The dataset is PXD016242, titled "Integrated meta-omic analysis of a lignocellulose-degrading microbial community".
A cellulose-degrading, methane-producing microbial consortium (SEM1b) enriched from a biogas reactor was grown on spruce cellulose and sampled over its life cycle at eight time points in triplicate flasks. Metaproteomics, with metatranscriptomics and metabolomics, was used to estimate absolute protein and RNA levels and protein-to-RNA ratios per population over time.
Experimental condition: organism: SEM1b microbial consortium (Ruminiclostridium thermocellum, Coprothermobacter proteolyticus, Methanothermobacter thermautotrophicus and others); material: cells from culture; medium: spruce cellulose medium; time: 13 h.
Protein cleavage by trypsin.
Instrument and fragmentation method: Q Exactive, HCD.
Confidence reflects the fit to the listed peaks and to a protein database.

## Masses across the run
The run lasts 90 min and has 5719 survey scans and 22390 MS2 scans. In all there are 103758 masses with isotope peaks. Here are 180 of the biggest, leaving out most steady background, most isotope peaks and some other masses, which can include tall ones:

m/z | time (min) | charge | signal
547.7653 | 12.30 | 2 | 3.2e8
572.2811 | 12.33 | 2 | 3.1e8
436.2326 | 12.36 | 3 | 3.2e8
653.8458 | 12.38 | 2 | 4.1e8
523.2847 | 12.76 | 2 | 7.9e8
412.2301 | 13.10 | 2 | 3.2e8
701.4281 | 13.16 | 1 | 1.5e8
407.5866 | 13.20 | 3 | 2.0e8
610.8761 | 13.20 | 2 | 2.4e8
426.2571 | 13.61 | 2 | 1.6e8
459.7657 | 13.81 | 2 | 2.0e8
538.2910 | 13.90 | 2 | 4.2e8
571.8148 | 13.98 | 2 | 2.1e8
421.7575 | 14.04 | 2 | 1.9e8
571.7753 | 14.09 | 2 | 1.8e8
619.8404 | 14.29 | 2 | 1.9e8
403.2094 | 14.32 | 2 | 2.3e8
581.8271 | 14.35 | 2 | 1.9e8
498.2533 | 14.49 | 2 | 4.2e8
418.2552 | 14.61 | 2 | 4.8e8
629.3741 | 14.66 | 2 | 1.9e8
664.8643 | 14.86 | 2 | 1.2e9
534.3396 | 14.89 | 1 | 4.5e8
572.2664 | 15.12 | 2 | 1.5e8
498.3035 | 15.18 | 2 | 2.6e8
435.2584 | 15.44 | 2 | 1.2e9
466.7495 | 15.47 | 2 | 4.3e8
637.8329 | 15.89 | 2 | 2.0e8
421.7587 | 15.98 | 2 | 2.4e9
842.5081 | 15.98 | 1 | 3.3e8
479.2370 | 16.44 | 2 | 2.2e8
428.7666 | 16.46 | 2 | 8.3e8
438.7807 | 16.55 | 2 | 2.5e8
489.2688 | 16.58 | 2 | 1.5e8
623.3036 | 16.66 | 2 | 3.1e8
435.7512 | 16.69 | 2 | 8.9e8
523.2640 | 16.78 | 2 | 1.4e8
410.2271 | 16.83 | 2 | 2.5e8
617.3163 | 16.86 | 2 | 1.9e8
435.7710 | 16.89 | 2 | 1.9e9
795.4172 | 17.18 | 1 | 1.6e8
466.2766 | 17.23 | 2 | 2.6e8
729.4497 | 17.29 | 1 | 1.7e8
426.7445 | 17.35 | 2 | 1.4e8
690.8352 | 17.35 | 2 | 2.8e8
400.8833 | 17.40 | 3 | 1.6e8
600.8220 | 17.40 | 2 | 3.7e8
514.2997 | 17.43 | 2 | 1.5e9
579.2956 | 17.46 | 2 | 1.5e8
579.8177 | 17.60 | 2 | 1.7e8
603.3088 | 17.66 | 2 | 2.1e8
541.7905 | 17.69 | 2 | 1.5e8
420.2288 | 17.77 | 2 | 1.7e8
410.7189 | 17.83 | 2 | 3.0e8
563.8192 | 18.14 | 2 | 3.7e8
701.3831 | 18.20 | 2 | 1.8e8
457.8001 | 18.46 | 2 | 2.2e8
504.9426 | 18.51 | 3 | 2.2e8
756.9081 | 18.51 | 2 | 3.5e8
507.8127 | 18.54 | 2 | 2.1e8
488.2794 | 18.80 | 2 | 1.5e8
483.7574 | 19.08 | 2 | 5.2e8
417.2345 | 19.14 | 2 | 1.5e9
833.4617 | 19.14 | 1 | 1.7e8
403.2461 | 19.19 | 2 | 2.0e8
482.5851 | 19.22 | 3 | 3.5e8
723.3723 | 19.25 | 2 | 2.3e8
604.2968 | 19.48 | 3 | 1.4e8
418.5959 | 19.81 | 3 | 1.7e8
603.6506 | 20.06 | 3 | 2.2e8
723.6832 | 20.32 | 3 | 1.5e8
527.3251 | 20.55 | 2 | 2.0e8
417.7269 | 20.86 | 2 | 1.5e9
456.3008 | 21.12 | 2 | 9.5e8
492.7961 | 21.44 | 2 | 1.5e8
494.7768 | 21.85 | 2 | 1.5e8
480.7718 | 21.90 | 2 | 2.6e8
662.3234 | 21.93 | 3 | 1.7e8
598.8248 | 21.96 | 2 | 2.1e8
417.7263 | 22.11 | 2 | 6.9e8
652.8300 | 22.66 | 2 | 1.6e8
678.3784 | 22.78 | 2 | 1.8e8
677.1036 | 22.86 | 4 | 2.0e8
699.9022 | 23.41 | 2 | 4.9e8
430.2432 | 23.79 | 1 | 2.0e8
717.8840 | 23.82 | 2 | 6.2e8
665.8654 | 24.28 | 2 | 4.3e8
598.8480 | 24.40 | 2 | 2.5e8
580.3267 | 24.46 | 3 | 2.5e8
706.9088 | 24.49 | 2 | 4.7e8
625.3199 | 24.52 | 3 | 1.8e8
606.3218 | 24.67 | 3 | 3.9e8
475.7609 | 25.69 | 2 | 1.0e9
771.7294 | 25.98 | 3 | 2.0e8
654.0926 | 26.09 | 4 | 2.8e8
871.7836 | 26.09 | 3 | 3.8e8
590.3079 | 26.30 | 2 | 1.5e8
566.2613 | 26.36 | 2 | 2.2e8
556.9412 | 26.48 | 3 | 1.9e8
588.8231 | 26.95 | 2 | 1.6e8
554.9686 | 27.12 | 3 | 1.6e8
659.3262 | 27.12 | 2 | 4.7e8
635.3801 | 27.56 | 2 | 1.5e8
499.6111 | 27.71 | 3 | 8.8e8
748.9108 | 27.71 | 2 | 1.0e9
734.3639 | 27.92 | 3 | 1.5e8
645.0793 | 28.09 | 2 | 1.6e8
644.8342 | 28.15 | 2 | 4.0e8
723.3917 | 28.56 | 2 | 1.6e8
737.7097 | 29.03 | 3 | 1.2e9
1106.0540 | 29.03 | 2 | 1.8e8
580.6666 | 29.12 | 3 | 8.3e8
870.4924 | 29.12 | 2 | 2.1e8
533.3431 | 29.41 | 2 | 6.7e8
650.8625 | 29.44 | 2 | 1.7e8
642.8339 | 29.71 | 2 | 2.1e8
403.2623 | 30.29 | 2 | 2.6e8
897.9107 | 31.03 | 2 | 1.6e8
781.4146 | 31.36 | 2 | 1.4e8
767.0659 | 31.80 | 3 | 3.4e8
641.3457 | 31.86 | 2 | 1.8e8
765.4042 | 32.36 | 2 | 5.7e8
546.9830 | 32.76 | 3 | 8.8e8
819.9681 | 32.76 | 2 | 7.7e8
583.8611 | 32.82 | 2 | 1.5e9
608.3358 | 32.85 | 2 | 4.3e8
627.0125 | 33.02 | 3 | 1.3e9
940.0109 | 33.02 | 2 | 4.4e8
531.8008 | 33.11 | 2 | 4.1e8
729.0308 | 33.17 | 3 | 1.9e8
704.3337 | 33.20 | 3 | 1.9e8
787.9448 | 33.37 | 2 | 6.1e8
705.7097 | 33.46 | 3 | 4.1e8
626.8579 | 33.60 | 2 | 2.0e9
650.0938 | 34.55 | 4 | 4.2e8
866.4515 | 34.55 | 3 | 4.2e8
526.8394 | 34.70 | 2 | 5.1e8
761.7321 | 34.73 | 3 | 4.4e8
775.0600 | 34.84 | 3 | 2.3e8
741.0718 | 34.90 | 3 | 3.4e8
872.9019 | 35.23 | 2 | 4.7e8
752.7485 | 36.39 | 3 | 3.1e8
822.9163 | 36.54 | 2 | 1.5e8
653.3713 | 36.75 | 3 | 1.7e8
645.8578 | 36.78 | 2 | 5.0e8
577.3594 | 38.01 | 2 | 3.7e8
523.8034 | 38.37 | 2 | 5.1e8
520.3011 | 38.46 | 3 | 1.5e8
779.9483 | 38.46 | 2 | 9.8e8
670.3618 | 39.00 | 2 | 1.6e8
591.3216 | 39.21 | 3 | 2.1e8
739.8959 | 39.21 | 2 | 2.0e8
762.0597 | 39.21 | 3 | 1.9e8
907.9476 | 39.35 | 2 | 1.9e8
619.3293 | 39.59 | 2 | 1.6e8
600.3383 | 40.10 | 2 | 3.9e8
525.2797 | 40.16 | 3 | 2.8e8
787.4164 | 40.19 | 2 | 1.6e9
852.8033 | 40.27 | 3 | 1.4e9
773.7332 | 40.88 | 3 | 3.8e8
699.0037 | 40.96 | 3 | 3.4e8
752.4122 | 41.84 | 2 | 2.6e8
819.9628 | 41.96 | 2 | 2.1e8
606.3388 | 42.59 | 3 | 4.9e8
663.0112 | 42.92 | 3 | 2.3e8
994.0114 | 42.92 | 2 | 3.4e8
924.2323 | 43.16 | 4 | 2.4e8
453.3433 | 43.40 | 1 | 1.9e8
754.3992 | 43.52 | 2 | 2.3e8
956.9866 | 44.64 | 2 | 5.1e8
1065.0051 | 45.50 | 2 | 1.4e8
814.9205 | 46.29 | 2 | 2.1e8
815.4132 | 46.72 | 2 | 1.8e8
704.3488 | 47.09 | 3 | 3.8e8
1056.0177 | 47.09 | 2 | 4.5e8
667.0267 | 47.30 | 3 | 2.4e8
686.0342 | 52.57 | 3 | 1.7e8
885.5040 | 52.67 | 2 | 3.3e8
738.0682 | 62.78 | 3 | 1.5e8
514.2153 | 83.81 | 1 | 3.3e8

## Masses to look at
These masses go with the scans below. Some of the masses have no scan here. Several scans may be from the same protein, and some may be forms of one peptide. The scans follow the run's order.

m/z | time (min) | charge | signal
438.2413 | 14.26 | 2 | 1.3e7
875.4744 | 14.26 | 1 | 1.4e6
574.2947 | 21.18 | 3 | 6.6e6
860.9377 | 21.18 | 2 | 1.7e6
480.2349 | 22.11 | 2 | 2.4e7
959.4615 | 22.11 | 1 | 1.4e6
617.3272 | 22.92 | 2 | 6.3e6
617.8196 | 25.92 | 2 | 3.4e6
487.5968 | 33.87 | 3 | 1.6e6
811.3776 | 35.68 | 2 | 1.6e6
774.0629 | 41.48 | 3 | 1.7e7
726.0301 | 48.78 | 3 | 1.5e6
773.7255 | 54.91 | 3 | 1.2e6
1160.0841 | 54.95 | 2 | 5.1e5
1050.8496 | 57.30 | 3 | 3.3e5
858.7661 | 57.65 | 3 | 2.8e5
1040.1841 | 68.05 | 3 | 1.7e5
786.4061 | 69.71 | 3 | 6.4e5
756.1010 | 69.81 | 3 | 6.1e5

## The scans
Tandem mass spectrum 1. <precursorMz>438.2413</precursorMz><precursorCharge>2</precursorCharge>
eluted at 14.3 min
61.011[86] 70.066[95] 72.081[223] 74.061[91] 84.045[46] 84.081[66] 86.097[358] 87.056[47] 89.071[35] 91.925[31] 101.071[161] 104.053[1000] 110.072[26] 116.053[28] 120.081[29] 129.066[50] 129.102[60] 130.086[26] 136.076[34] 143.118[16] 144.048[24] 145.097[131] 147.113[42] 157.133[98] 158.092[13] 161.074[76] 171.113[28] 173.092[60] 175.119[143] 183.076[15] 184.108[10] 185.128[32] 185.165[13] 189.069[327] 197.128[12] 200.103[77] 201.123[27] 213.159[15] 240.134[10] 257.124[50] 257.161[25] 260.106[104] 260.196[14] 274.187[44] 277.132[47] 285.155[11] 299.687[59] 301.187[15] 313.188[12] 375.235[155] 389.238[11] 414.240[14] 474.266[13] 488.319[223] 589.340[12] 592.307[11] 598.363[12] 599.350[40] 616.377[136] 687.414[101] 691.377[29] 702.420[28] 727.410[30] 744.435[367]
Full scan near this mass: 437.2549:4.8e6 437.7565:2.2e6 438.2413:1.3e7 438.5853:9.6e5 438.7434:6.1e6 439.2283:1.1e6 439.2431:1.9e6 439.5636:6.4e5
Explained peaks: 175.119: y(1), 274.187: y(2), 375.235: y(3), 488.319: y(4), 616.377: y(5), 687.414: y(6), 744.435: y(7), 189.069: b(2), 260.106: b(3), 158.092: y(1)-NH3, 257.161: y(2)-NH3, 598.363: y(5)-H2O, 599.350: y(5)-NH3, 299.687: y(5)-H2O^2, 727.410: y(7)-NH3, 161.074: a(2), 129.066: internal GA, 200.103: internal AQ, 201.123: internal TV, 257.124: internal GAQ, 313.188: internal AQL, 72.081: imm. V, 74.061: imm. T, 84.045: imm. Q-NH3, 86.097: imm. L/I, 101.071: imm. Q, 104.053: imm. M
Leading candidate: MGAQLTVR
Confidence: confident
Source protein: Membrane protease subunit, stomatin/prohibitin family, contains C-terminal Zn-ribbon domain (Cthe_1756, A3DG98, Acetivibrio thermocellus)

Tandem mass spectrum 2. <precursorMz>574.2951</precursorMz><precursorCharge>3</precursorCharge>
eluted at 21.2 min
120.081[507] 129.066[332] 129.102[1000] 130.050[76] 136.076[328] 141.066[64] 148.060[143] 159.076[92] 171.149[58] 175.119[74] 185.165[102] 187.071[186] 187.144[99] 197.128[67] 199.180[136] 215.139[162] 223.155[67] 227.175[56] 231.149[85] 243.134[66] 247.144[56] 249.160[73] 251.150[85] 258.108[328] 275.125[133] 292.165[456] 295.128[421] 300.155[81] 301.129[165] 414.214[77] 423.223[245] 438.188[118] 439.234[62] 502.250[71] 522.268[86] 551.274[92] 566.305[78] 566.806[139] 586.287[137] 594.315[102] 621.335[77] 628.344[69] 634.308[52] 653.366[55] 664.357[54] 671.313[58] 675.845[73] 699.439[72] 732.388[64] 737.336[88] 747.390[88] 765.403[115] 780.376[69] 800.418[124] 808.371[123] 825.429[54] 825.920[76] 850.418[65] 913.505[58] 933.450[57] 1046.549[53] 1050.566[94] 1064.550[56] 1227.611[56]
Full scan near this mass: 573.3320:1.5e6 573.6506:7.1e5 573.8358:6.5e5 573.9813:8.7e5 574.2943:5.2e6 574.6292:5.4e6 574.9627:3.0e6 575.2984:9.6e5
Explained peaks: none
Leading candidate: no peptide assigned

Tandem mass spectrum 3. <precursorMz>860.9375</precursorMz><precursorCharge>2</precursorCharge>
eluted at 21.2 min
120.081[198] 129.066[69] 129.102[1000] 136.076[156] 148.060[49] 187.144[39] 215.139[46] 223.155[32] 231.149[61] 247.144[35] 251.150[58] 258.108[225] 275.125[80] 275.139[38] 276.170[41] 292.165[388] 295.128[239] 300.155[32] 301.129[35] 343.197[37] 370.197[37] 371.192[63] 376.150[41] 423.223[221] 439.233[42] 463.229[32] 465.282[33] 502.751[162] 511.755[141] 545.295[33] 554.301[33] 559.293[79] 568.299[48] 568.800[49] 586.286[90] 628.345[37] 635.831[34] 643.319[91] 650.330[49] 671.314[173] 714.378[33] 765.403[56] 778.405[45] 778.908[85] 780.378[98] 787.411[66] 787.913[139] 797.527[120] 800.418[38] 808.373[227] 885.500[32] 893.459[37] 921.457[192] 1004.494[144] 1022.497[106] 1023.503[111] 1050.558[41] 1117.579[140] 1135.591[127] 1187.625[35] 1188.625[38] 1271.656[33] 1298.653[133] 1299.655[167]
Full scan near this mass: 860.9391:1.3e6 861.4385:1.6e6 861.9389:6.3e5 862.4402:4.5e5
Explained peaks: none
Leading candidate: unknown

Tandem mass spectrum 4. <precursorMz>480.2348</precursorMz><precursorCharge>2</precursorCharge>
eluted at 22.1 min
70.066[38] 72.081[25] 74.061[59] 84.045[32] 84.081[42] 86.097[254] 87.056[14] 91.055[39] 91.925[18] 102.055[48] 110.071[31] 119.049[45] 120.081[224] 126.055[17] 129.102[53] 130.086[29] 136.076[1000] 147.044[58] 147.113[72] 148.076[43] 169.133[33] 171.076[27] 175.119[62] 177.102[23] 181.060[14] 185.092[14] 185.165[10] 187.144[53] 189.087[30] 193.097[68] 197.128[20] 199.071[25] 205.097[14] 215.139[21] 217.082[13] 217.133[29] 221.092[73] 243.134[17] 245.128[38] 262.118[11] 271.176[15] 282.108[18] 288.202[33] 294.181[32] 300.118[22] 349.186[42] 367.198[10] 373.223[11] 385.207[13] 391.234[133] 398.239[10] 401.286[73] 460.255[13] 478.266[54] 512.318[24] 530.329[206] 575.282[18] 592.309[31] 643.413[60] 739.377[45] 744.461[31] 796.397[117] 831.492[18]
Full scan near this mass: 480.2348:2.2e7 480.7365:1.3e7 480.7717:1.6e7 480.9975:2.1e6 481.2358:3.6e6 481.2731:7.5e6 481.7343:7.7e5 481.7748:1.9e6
Explained peaks: 147.113: y(1), 294.181: y(2), 391.234: y(3), 478.266: y(4), 592.309: y(5), 739.377: y(6), 796.397: y(7), 221.092: b(2), 129.102: y(1)-H2O, 130.086: y(1)-NH3, 373.223: y(3)-H2O, 460.255: y(4)-H2O, 575.282: y(5)-NH3, 193.097: a(2), 177.102: internal GF-CO, 185.092: internal SP, 205.097: internal GF, 217.133: internal PF-CO, 245.128: internal PF, 262.118: internal FN, 70.066: imm. P, 84.081: imm. K-NH3, 87.056: imm. N, 120.081: imm. F, 136.076: imm. Y
Leading candidate: YGFNSPFK
Confidence: confident
Source protein: Membrane protease subunit, stomatin/prohibitin family, contains C-terminal Zn-ribbon domain (Cthe_1756, A3DG98, Acetivibrio thermocellus)
Likely co-fragmented peptide: ESTIELLR (2+, m/z 480.77): 175.119: y(1), 217.082: b(2), 288.202: y(2), 401.286: y(3), 530.329: y(4), 643.413: y(5), 744.461: y(6), 831.492: y(7)

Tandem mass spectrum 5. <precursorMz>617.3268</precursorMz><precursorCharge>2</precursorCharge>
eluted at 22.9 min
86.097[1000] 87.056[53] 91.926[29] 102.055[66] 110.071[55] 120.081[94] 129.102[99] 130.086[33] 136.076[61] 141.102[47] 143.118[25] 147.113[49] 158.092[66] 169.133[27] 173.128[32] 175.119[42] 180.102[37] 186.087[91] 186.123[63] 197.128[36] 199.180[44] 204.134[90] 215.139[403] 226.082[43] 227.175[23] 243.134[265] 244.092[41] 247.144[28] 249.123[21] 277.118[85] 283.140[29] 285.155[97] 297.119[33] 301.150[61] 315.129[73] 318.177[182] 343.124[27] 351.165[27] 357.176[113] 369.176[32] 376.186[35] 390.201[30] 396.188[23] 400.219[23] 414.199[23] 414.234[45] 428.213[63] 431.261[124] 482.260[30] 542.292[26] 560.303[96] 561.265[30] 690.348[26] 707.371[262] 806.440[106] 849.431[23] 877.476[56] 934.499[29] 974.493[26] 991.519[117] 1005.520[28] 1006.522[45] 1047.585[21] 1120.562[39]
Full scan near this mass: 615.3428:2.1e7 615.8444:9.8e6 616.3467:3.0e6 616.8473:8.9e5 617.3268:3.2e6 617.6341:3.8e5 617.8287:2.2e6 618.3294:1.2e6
Explained peaks: 147.113: y(1), 204.134: y(2), 318.177: y(3), 431.261: y(4), 560.303: y(5), 707.371: y(6), 806.440: y(7), 877.476: y(8), 991.519: y(9), 1120.562: y(10), 243.134: b(2), 357.176: b(3), 428.213: b(4), 129.102: y(1)-H2O, 130.086: y(1)-NH3, 186.123: y(2)-H2O, 301.150: y(3)-NH3, 414.234: y(4)-NH3, 542.292: y(5)-H2O, 690.348: y(6)-NH3, 974.493: y(9)-NH3, 215.139: a(2), 400.219: a(4), 158.092: internal NA-CO, 186.087: internal NA, 226.082: internal EN-H2O, 244.092: internal EN, 247.144: internal VF, 249.123: internal FE-CO, 277.118: internal FE, 285.155: internal NAV, 297.119: internal ENA-H2O, 315.129: internal ENA, 376.186: internal VFE, 390.201: internal FEL, 414.199: internal ENAV, 86.097: imm. L/I, 87.056: imm. N, 102.055: imm. E, 120.081: imm. F
Leading candidate: IENAVFELNGK
Confidence: confident
Source protein: Aldose 1-epimerase (mro, L7VMZ9, Thermoclostridium stercorarium)

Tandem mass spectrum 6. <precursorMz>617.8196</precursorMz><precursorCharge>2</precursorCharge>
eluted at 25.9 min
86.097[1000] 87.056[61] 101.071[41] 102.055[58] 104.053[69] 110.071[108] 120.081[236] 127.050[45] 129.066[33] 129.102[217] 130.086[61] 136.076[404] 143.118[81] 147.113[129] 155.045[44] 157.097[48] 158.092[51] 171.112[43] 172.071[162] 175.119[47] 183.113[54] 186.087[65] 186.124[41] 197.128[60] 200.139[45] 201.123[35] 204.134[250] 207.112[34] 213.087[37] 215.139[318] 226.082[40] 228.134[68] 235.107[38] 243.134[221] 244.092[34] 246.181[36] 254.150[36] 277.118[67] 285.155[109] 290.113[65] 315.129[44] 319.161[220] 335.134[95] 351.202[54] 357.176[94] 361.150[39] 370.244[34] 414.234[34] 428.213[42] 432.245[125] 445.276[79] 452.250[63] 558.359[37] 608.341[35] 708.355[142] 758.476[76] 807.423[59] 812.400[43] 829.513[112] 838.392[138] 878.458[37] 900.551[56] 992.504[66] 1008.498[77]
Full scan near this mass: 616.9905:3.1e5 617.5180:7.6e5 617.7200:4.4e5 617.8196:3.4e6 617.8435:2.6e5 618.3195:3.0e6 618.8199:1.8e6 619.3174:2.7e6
Compared with scan 5, the neutral mass is about 0.99 Da heavier. Recurring here: that scan's b(2), b(3), b(4), y(1) and y(2). Moved by the same mass: scan 5's y(3) to 319.161, y(4) to 432.245, y(6) to 708.355, y(7) to 807.423, y(8) to 878.458.
Explained peaks: 147.113: y(1), 204.134: y(2), 319.161: y(3), 432.245: y(4), 708.355: y(6), 807.423: y(7), 878.458: y(8), 992.504: y(9), 243.134: b(2), 357.176: b(3), 428.213: b(4), 129.102: y(1)-H2O, 130.086: y(1)-NH3, 186.124: y(2)-H2O, 414.234: y(4)-H2O, 215.139: a(2), 143.118: internal AV-CO, 158.092: internal NA-CO, 171.112: internal AV, 186.087: internal NA, 226.082: internal EN-H2O, 244.092: internal EN, 277.118: internal FE, 285.155: internal NAV, 315.129: internal ENA, 86.097: imm. L/I, 87.056: imm. N, 102.055: imm. E, 120.081: imm. F
Leading candidate: IENAVFELN(+0.98)GK
Confidence: confident
Source protein: Aldose 1-epimerase (mro, L7VMZ9, Thermoclostridium stercorarium)

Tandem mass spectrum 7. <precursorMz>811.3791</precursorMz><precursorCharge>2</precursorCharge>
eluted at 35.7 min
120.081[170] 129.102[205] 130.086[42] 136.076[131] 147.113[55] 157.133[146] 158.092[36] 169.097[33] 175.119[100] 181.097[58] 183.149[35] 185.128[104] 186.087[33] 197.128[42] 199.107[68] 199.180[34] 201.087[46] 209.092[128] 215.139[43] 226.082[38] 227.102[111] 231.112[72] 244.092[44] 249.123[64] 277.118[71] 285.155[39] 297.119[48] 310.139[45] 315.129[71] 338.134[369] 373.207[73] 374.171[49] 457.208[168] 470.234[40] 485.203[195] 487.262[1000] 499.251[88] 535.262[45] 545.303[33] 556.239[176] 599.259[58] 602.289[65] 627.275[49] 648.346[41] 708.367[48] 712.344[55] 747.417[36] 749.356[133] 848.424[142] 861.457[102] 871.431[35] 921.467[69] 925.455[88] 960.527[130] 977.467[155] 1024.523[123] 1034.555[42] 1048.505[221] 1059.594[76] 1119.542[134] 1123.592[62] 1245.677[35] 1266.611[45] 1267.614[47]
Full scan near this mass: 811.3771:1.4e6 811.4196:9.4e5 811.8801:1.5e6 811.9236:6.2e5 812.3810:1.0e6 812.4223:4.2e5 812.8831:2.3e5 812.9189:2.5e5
Explained peaks: 175.119: y(1), 487.262: y(5), 602.289: y(6), 749.356: y(7), 848.424: y(8), 977.467: y(9), 1048.505: y(10), 1119.542: y(11), 1266.611: y(12), 227.102: b(2), 158.092: y(1)-NH3, 470.234: y(5)-NH3, 209.092: b(2)-H2O, 338.134: b(3)-H2O, 485.203: b(4)-H2O, 556.239: b(5)-H2O, 627.275: b(6)-H2O, 199.107: a(2), 169.097: internal PA, 201.087: internal AE, 249.123: internal EF-CO, 277.118: internal EF, 374.171: internal PEF, 120.081: imm. F, 1267.614: y(12) M+1
Leading candidate: EPEFAAEVFDPASGR
Confidence: confident
Source protein: Aldose 1-epimerase (mro, L7VMZ9, Thermoclostridium stercorarium)
Likely co-fragmented peptide: AIENAVVNVLGM(+15.99)GYR (2+, m/z 811.42): 185.128: b(2), 499.251: b(5), 599.259: y(5), 712.344: y(6), 925.455: y(8), 1024.523: y(9), 1123.592: y(10)

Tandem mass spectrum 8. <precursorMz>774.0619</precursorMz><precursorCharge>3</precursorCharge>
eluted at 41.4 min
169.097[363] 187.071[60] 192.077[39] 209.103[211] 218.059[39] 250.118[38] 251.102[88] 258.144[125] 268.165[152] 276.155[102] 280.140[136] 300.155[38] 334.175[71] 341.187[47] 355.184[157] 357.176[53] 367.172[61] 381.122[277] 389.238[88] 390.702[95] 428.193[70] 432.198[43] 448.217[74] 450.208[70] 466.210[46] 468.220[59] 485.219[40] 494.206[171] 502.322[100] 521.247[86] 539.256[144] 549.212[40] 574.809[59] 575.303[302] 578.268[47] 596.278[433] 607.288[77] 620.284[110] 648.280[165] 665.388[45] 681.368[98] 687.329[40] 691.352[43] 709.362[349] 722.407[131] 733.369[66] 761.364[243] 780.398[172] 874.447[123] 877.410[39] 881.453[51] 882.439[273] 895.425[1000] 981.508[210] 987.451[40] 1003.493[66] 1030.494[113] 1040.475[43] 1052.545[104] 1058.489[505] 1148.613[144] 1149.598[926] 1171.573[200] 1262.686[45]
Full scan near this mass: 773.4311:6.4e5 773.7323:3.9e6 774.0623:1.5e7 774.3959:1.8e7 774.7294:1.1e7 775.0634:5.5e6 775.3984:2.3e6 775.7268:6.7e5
Explained peaks: none
Leading candidate: unassigned
Some peaks fit a peptide that may have been co-isolated: AHASTAGLADYLPAVC(+57.02)GYLIQK (3+, m/z 773.73): 209.103: b(2), 280.140: b(3), 367.172: b(4), 468.220: b(5), 539.256: b(6), 596.278: b(7), 709.362: b(8), 780.398: b(9), 881.453: y(7), 895.425: b(10), 1058.489: b(11), 1148.613: y(10), 1171.573: b(12)

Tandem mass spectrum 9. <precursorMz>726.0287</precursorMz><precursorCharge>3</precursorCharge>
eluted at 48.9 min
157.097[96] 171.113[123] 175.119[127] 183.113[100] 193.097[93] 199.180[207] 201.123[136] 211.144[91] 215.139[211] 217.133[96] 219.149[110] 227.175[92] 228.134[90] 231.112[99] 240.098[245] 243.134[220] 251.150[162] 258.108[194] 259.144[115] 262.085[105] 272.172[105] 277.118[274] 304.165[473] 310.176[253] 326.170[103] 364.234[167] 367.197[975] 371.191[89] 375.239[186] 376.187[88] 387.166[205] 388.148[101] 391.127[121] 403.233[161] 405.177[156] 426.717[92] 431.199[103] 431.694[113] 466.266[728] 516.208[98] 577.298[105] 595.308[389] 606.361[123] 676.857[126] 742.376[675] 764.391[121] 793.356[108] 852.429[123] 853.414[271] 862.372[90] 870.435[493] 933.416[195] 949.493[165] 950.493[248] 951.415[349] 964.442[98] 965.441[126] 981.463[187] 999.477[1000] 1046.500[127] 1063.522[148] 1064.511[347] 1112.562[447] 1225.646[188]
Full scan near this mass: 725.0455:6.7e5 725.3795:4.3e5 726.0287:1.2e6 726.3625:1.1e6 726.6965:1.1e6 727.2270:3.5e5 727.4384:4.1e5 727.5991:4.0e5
Explained peaks: none
Leading candidate: unidentified

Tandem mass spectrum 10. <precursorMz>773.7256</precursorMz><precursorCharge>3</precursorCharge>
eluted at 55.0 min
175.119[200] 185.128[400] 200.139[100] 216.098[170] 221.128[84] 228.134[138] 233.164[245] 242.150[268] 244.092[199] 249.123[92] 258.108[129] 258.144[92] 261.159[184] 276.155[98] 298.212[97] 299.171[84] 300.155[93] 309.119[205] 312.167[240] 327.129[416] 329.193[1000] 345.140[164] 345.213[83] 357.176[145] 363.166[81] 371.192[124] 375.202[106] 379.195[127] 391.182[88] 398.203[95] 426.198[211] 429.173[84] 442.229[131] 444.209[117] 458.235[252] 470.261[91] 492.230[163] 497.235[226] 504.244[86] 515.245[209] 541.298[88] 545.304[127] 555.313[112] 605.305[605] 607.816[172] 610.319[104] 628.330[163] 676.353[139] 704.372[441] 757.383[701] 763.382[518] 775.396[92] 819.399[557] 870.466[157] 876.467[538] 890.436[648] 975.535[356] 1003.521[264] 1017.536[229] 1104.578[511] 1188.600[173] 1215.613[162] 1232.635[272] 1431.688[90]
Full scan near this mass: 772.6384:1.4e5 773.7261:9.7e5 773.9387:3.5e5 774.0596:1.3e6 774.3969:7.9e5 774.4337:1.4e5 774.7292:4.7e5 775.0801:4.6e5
Explained peaks: 175.119: y(1), 329.193: y(3), 458.235: y(4), 605.305: y(5), 704.372: y(6), 819.399: y(7), 890.436: y(8), 1003.521: y(9), 1431.688: y(13), 345.140: b(3), 444.209: b(4), 515.245: b(5), 628.330: b(6), 775.396: b(7), 312.167: y(3)-NH3, 327.129: b(3)-H2O, 426.198: b(4)-H2O, 497.235: b(5)-H2O, 610.319: b(6)-H2O, 757.383: b(7)-H2O, 870.466: b(8)-H2O, 185.128: internal AI, 200.139: internal QV-CO, 216.098: internal SQ, 228.134: internal QV, 233.164: internal IF-CO, 242.150: internal QL, 244.092: internal NE, 261.159: internal IF, 299.171: internal QVA, 300.155: internal LAD, 357.176: internal INE, 375.202: internal FIN, 429.173: internal NEGQ, 504.244: internal FINE
Leading candidate: ESQVAIFINEGQLADVFEPGR
Confidence: confident
Source protein: Membrane protease subunit, stomatin/prohibitin family, contains C-terminal Zn-ribbon domain (Cthe_1756, A3DG98, Acetivibrio thermocellus)

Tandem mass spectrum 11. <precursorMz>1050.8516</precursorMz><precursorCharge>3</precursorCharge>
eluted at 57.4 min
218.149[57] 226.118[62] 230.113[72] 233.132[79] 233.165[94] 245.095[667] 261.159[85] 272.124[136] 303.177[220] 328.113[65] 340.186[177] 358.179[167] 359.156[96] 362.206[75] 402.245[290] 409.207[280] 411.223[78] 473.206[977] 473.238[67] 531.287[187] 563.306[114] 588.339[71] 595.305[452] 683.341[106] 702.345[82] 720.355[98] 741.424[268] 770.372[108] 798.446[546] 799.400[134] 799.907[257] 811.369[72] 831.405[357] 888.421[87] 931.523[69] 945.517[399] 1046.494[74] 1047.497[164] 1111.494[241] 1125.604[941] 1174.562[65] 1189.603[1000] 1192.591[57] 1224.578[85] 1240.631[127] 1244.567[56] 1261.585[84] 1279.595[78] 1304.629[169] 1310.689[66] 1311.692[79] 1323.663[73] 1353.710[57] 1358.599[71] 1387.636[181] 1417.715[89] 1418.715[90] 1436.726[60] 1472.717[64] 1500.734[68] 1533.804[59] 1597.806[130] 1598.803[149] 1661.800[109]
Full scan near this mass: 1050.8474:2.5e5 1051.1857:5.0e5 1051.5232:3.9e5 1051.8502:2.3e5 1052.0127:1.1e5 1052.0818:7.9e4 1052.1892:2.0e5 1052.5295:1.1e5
Explained peaks: 303.177: y(3), 402.245: y(4), 531.287: y(5), 741.424: y(7), 798.446: y(8), 945.517: y(9), 1189.603: y(11), 595.305: y(11)^2, 1304.629: y(12), 1417.715: y(13), 1661.800: y(15), 831.405: y(15)^2, 261.159: b(2), 362.206: b(3), 720.355: b(6), 1279.595: b(11), 1125.604: y(11)-CH4SO, 563.306: y(11)-CH4SO^2, 1240.631: y(12)-CH4SO, 1353.710: y(13)-CH4SO, 1597.806: y(15)-CH4SO, 799.400: y(15)-CH4SO^2, 473.238: b(4)-H2O, 702.345: b(6)-H2O, 888.421: b(7)-H2O, 1046.494: b(9)-H2O, 1174.562: b(10)-H2O, 1261.585: b(11)-H2O, 1472.717: b(13)-NH3, 233.165: a(2), 230.113: internal QT, 245.095: internal PM(+15.99), 340.186: internal PIE, 358.179: internal LPM(+15.99), 359.156: internal TEQ, 473.206: internal PM(+15.99)LD, 683.341: internal PLPM(+15.99)LD, 799.907: y(15)-CH4SO^2 M+1, 1418.715: y(13) M+1, 1598.803: y(15)-CH4SO M+1
Leading candidate: LFTEQTWGTQSPLPM(+15.99)LDPM(+15.99)FGPIEVGAR
Confidence: confident
Source protein: Membrane protease subunit, stomatin/prohibitin family, contains C-terminal Zn-ribbon domain (Cthe_1756, A3DG98, Acetivibrio thermocellus)

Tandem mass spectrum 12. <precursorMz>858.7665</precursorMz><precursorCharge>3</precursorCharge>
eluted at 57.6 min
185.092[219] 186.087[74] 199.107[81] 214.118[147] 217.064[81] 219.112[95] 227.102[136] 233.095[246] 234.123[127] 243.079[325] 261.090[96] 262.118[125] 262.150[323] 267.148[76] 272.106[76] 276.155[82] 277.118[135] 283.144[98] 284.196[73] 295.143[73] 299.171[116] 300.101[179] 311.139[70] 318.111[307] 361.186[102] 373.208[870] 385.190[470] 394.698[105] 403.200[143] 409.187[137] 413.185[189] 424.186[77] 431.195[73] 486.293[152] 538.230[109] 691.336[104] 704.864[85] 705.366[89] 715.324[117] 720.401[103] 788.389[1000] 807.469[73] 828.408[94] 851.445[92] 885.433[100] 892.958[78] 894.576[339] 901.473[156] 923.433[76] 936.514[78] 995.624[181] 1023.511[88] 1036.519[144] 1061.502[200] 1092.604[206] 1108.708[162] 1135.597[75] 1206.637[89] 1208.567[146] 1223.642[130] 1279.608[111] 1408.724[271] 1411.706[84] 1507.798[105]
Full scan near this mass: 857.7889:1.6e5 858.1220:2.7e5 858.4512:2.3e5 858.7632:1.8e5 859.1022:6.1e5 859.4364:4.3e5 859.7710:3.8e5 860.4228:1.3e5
Explained peaks: 276.155: y(2), 373.208: y(3), 486.293: y(4), 807.469: y(7), 936.514: y(8), 1092.604: y(10), 1223.642: y(11), 1408.724: y(13), 704.864: y(13)^2, 1507.798: y(14), 261.090: b(2), 318.111: b(3), 431.195: b(4), 243.079: b(2)-H2O, 300.101: b(3)-H2O, 413.185: b(4)-H2O, 233.095: a(2), 403.200: a(4), 361.186: internal VNF, 409.187: internal NFF, 424.186: internal FFE, 538.230: internal NFFE, 705.366: y(13)^2 M+1
Leading candidate: EMGIVNFFEVGQMGVEHALLPEK
Confidence: confident
Source protein: 3-isopropylmalate dehydratase large subunit (leuC, A3DHI4, Acetivibrio thermocellus)

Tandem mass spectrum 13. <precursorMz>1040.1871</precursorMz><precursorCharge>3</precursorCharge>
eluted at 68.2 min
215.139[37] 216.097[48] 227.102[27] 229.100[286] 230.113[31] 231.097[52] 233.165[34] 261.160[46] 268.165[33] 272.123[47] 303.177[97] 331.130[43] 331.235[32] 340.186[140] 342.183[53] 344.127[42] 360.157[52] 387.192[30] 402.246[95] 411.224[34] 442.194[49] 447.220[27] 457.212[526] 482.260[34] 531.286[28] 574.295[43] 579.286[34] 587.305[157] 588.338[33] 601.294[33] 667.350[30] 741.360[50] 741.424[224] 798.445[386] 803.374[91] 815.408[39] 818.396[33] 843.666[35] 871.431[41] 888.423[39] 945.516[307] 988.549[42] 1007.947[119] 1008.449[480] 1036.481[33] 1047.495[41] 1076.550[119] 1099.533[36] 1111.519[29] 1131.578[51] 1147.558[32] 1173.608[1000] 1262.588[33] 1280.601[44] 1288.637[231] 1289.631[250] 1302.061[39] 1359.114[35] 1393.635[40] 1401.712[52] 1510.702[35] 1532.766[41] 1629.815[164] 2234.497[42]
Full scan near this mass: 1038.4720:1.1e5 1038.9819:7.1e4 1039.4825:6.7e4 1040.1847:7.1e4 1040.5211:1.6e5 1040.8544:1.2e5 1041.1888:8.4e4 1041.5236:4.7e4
Relative to scan 11, this peptide measures about 31.99 Da lighter. Recurring here: scan 11's b(2), y(3), y(4), y(5), y(7), y(8) and y(9). Shifted by that mass, divided by the ion's charge: that scan's y(15) to 1629.815, y(15)^2 to 815.408.
Explained peaks: 303.177: y(3), 402.246: y(4), 531.286: y(5), 741.424: y(7), 798.445: y(8), 945.516: y(9), 1076.550: y(10), 1173.608: y(11), 587.305: y(11)^2, 1288.637: y(12), 1401.712: y(13), 1532.766: y(14), 1629.815: y(15), 815.408: y(15)^2, 261.160: b(2), 601.294: b(5)-H2O, 888.423: b(7)-H2O, 233.165: a(2), 216.097: internal QS, 229.100: internal PM, 230.113: internal QT, 231.097: internal TE, 268.165: internal GPI, 340.186: internal PIE, 342.183: internal LPM, 344.127: internal DPM, 360.157: internal MLD, 457.212: internal PMLD, 667.350: internal PLPMLD, 1289.631: y(12) M+1
Leading candidate: LFTEQTWGTQSPLPMLDPMFGPIEVGAR
Confidence: probable
Source protein: Membrane protease subunit, stomatin/prohibitin family, contains C-terminal Zn-ribbon domain (Cthe_1756, A3DG98, Acetivibrio thermocellus)

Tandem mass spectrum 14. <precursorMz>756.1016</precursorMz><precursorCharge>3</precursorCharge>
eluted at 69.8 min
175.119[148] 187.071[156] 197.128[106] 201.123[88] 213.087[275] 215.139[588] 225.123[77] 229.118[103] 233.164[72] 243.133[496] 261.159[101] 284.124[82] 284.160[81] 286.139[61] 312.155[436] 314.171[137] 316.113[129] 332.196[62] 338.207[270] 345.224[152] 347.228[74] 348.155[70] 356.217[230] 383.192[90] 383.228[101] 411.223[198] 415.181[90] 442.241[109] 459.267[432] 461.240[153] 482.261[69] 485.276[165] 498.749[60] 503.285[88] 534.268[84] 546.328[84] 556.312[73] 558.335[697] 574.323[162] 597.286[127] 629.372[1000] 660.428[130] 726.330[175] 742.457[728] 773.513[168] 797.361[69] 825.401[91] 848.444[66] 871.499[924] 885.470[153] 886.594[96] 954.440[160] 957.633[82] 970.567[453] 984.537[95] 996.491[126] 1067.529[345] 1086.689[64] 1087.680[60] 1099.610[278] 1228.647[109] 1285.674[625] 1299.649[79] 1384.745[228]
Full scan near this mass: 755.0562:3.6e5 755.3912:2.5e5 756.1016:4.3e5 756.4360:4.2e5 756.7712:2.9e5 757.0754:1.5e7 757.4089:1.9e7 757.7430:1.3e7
Explained peaks: 347.228: y(3), 660.428: y(6), 773.513: y(7), 886.594: y(8), 957.633: y(9), 996.491: b(11), 498.749: b(11)^2, 1067.529: b(12), 534.268: b(12)^2
Leading candidate: SMTGHLLGAAGAIEAIITVLSIK
Confidence: probable
Source protein: 3-oxoacyl-[acyl-carrier-protein] synthase 2 (Cthe_0932, A3DDY7, Acetivibrio thermocellus)
Likely co-fragmented peptide: EILFAPDVVGEEVELAVNGLR (3+, m/z 757.08): 175.119: y(1), 243.133: b(2), 345.224: y(3), 356.217: b(3), 459.267: y(4), 503.285: b(4), 558.335: y(5), 574.323: b(5), 629.372: y(6), 742.457: y(7), 871.499: y(8), 885.470: b(8), 970.567: y(9), 984.537: b(9), 1099.610: y(10), 1228.647: y(11), 1285.674: y(12), 1299.649: b(12), 1384.745: y(13)

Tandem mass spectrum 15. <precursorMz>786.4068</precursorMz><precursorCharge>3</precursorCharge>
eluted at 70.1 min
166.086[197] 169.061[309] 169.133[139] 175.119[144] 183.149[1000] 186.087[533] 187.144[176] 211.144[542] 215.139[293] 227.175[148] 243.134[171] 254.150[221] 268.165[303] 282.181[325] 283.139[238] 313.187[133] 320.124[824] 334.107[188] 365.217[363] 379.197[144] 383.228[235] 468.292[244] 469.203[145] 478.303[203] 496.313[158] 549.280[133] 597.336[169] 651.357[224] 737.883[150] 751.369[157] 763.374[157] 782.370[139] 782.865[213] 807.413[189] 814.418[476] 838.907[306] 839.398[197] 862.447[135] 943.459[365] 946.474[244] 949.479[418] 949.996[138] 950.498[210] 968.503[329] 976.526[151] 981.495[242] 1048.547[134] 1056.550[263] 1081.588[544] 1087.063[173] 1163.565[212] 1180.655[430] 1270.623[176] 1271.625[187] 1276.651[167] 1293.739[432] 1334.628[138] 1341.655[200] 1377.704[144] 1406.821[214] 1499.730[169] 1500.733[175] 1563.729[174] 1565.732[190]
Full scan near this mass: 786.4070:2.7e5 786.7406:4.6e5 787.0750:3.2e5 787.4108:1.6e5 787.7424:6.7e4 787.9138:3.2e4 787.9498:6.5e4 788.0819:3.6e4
Explained peaks: 468.292: y(4), 597.336: y(5), 968.503: y(8), 1081.588: y(9), 1180.655: y(10), 1293.739: y(11), 1406.821: y(12), 320.124: b(3), 950.498: y(8)-H2O, 1500.733: b(15)-H2O, 313.187: internal GAAI, 334.107: internal M(+15.99)GE
Leading candidate: N(+0.98)GFVM(+15.99)GEGAAILVLEELEHALK
Confidence: probable
Source protein: 3-oxoacyl-[acyl-carrier-protein] synthase 2 (Cthe_0932, A3DDY7, Acetivibrio thermocellus)

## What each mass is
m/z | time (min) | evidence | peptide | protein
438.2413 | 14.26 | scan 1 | MGAQLTVR | Membrane protease subunit, stomatin/prohibitin family, contains C-terminal Zn-ribbon domain (A3DG98)
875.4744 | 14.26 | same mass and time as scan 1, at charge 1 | MGAQLTVR | Membrane protease subunit, stomatin/prohibitin family, contains C-terminal Zn-ribbon domain (A3DG98)
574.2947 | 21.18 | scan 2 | unlabelled | -
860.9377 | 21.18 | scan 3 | unlabelled | -
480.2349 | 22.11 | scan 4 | YGFNSPFK | Membrane protease subunit, stomatin/prohibitin family, contains C-terminal Zn-ribbon domain (A3DG98)
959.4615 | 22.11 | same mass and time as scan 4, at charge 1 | YGFNSPFK | Membrane protease subunit, stomatin/prohibitin family, contains C-terminal Zn-ribbon domain (A3DG98)
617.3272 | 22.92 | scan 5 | IENAVFELNGK | mro
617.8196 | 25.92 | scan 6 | IENAVFELN(+0.98)GK | mro
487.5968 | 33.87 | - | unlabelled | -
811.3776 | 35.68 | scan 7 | EPEFAAEVFDPASGR | mro
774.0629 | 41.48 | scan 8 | unlabelled | -
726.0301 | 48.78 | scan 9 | unlabelled | -
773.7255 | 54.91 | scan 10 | ESQVAIFINEGQLADVFEPGR | Membrane protease subunit, stomatin/prohibitin family, contains C-terminal Zn-ribbon domain (A3DG98)
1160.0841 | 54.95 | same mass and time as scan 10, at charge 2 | ESQVAIFINEGQLADVFEPGR | Membrane protease subunit, stomatin/prohibitin family, contains C-terminal Zn-ribbon domain (A3DG98)
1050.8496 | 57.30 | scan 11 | LFTEQTWGTQSPLPM(+15.99)LDPM(+15.99)FGPIEVGAR | Membrane protease subunit, stomatin/prohibitin family, contains C-terminal Zn-ribbon domain (A3DG98)
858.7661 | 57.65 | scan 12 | EMGIVNFFEVGQMGVEHALLPEK | leuC
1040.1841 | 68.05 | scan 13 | LFTEQTWGTQSPLPMLDPMFGPIEVGAR | Membrane protease subunit, stomatin/prohibitin family, contains C-terminal Zn-ribbon domain (A3DG98)
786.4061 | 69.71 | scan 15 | N(+0.98)GFVM(+15.99)GEGAAILVLEELEHALK | 3-oxoacyl-[acyl-carrier-protein] synthase 2 (A3DDY7)
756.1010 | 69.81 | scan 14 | SMTGHLLGAAGAIEAIITVLSIK | 3-oxoacyl-[acyl-carrier-protein] synthase 2 (A3DDY7)

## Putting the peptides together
- Scans 1, 4, 10, 11 and 13: 4 peptides of Membrane protease subunit, stomatin/prohibitin family, contains C-terminal Zn-ribbon domain (Cthe_1756, A3DG98, Acetivibrio thermocellus). These scans cover residues 38-66, 85-92 and 102-129 of its 388 residues.
- Scans 5, 6 and 7: 2 peptides of Aldose 1-epimerase (mro, L7VMZ9, Thermoclostridium stercorarium). These scans cover residues 79-89 and 257-271 of its 343 residues.
- Scans 14 and 15: 2 peptides of 3-oxoacyl-[acyl-carrier-protein] synthase 2 (Cthe_0932, A3DDY7, Acetivibrio thermocellus). These scans cover residues 226-247 and 335-357 of its 411 residues.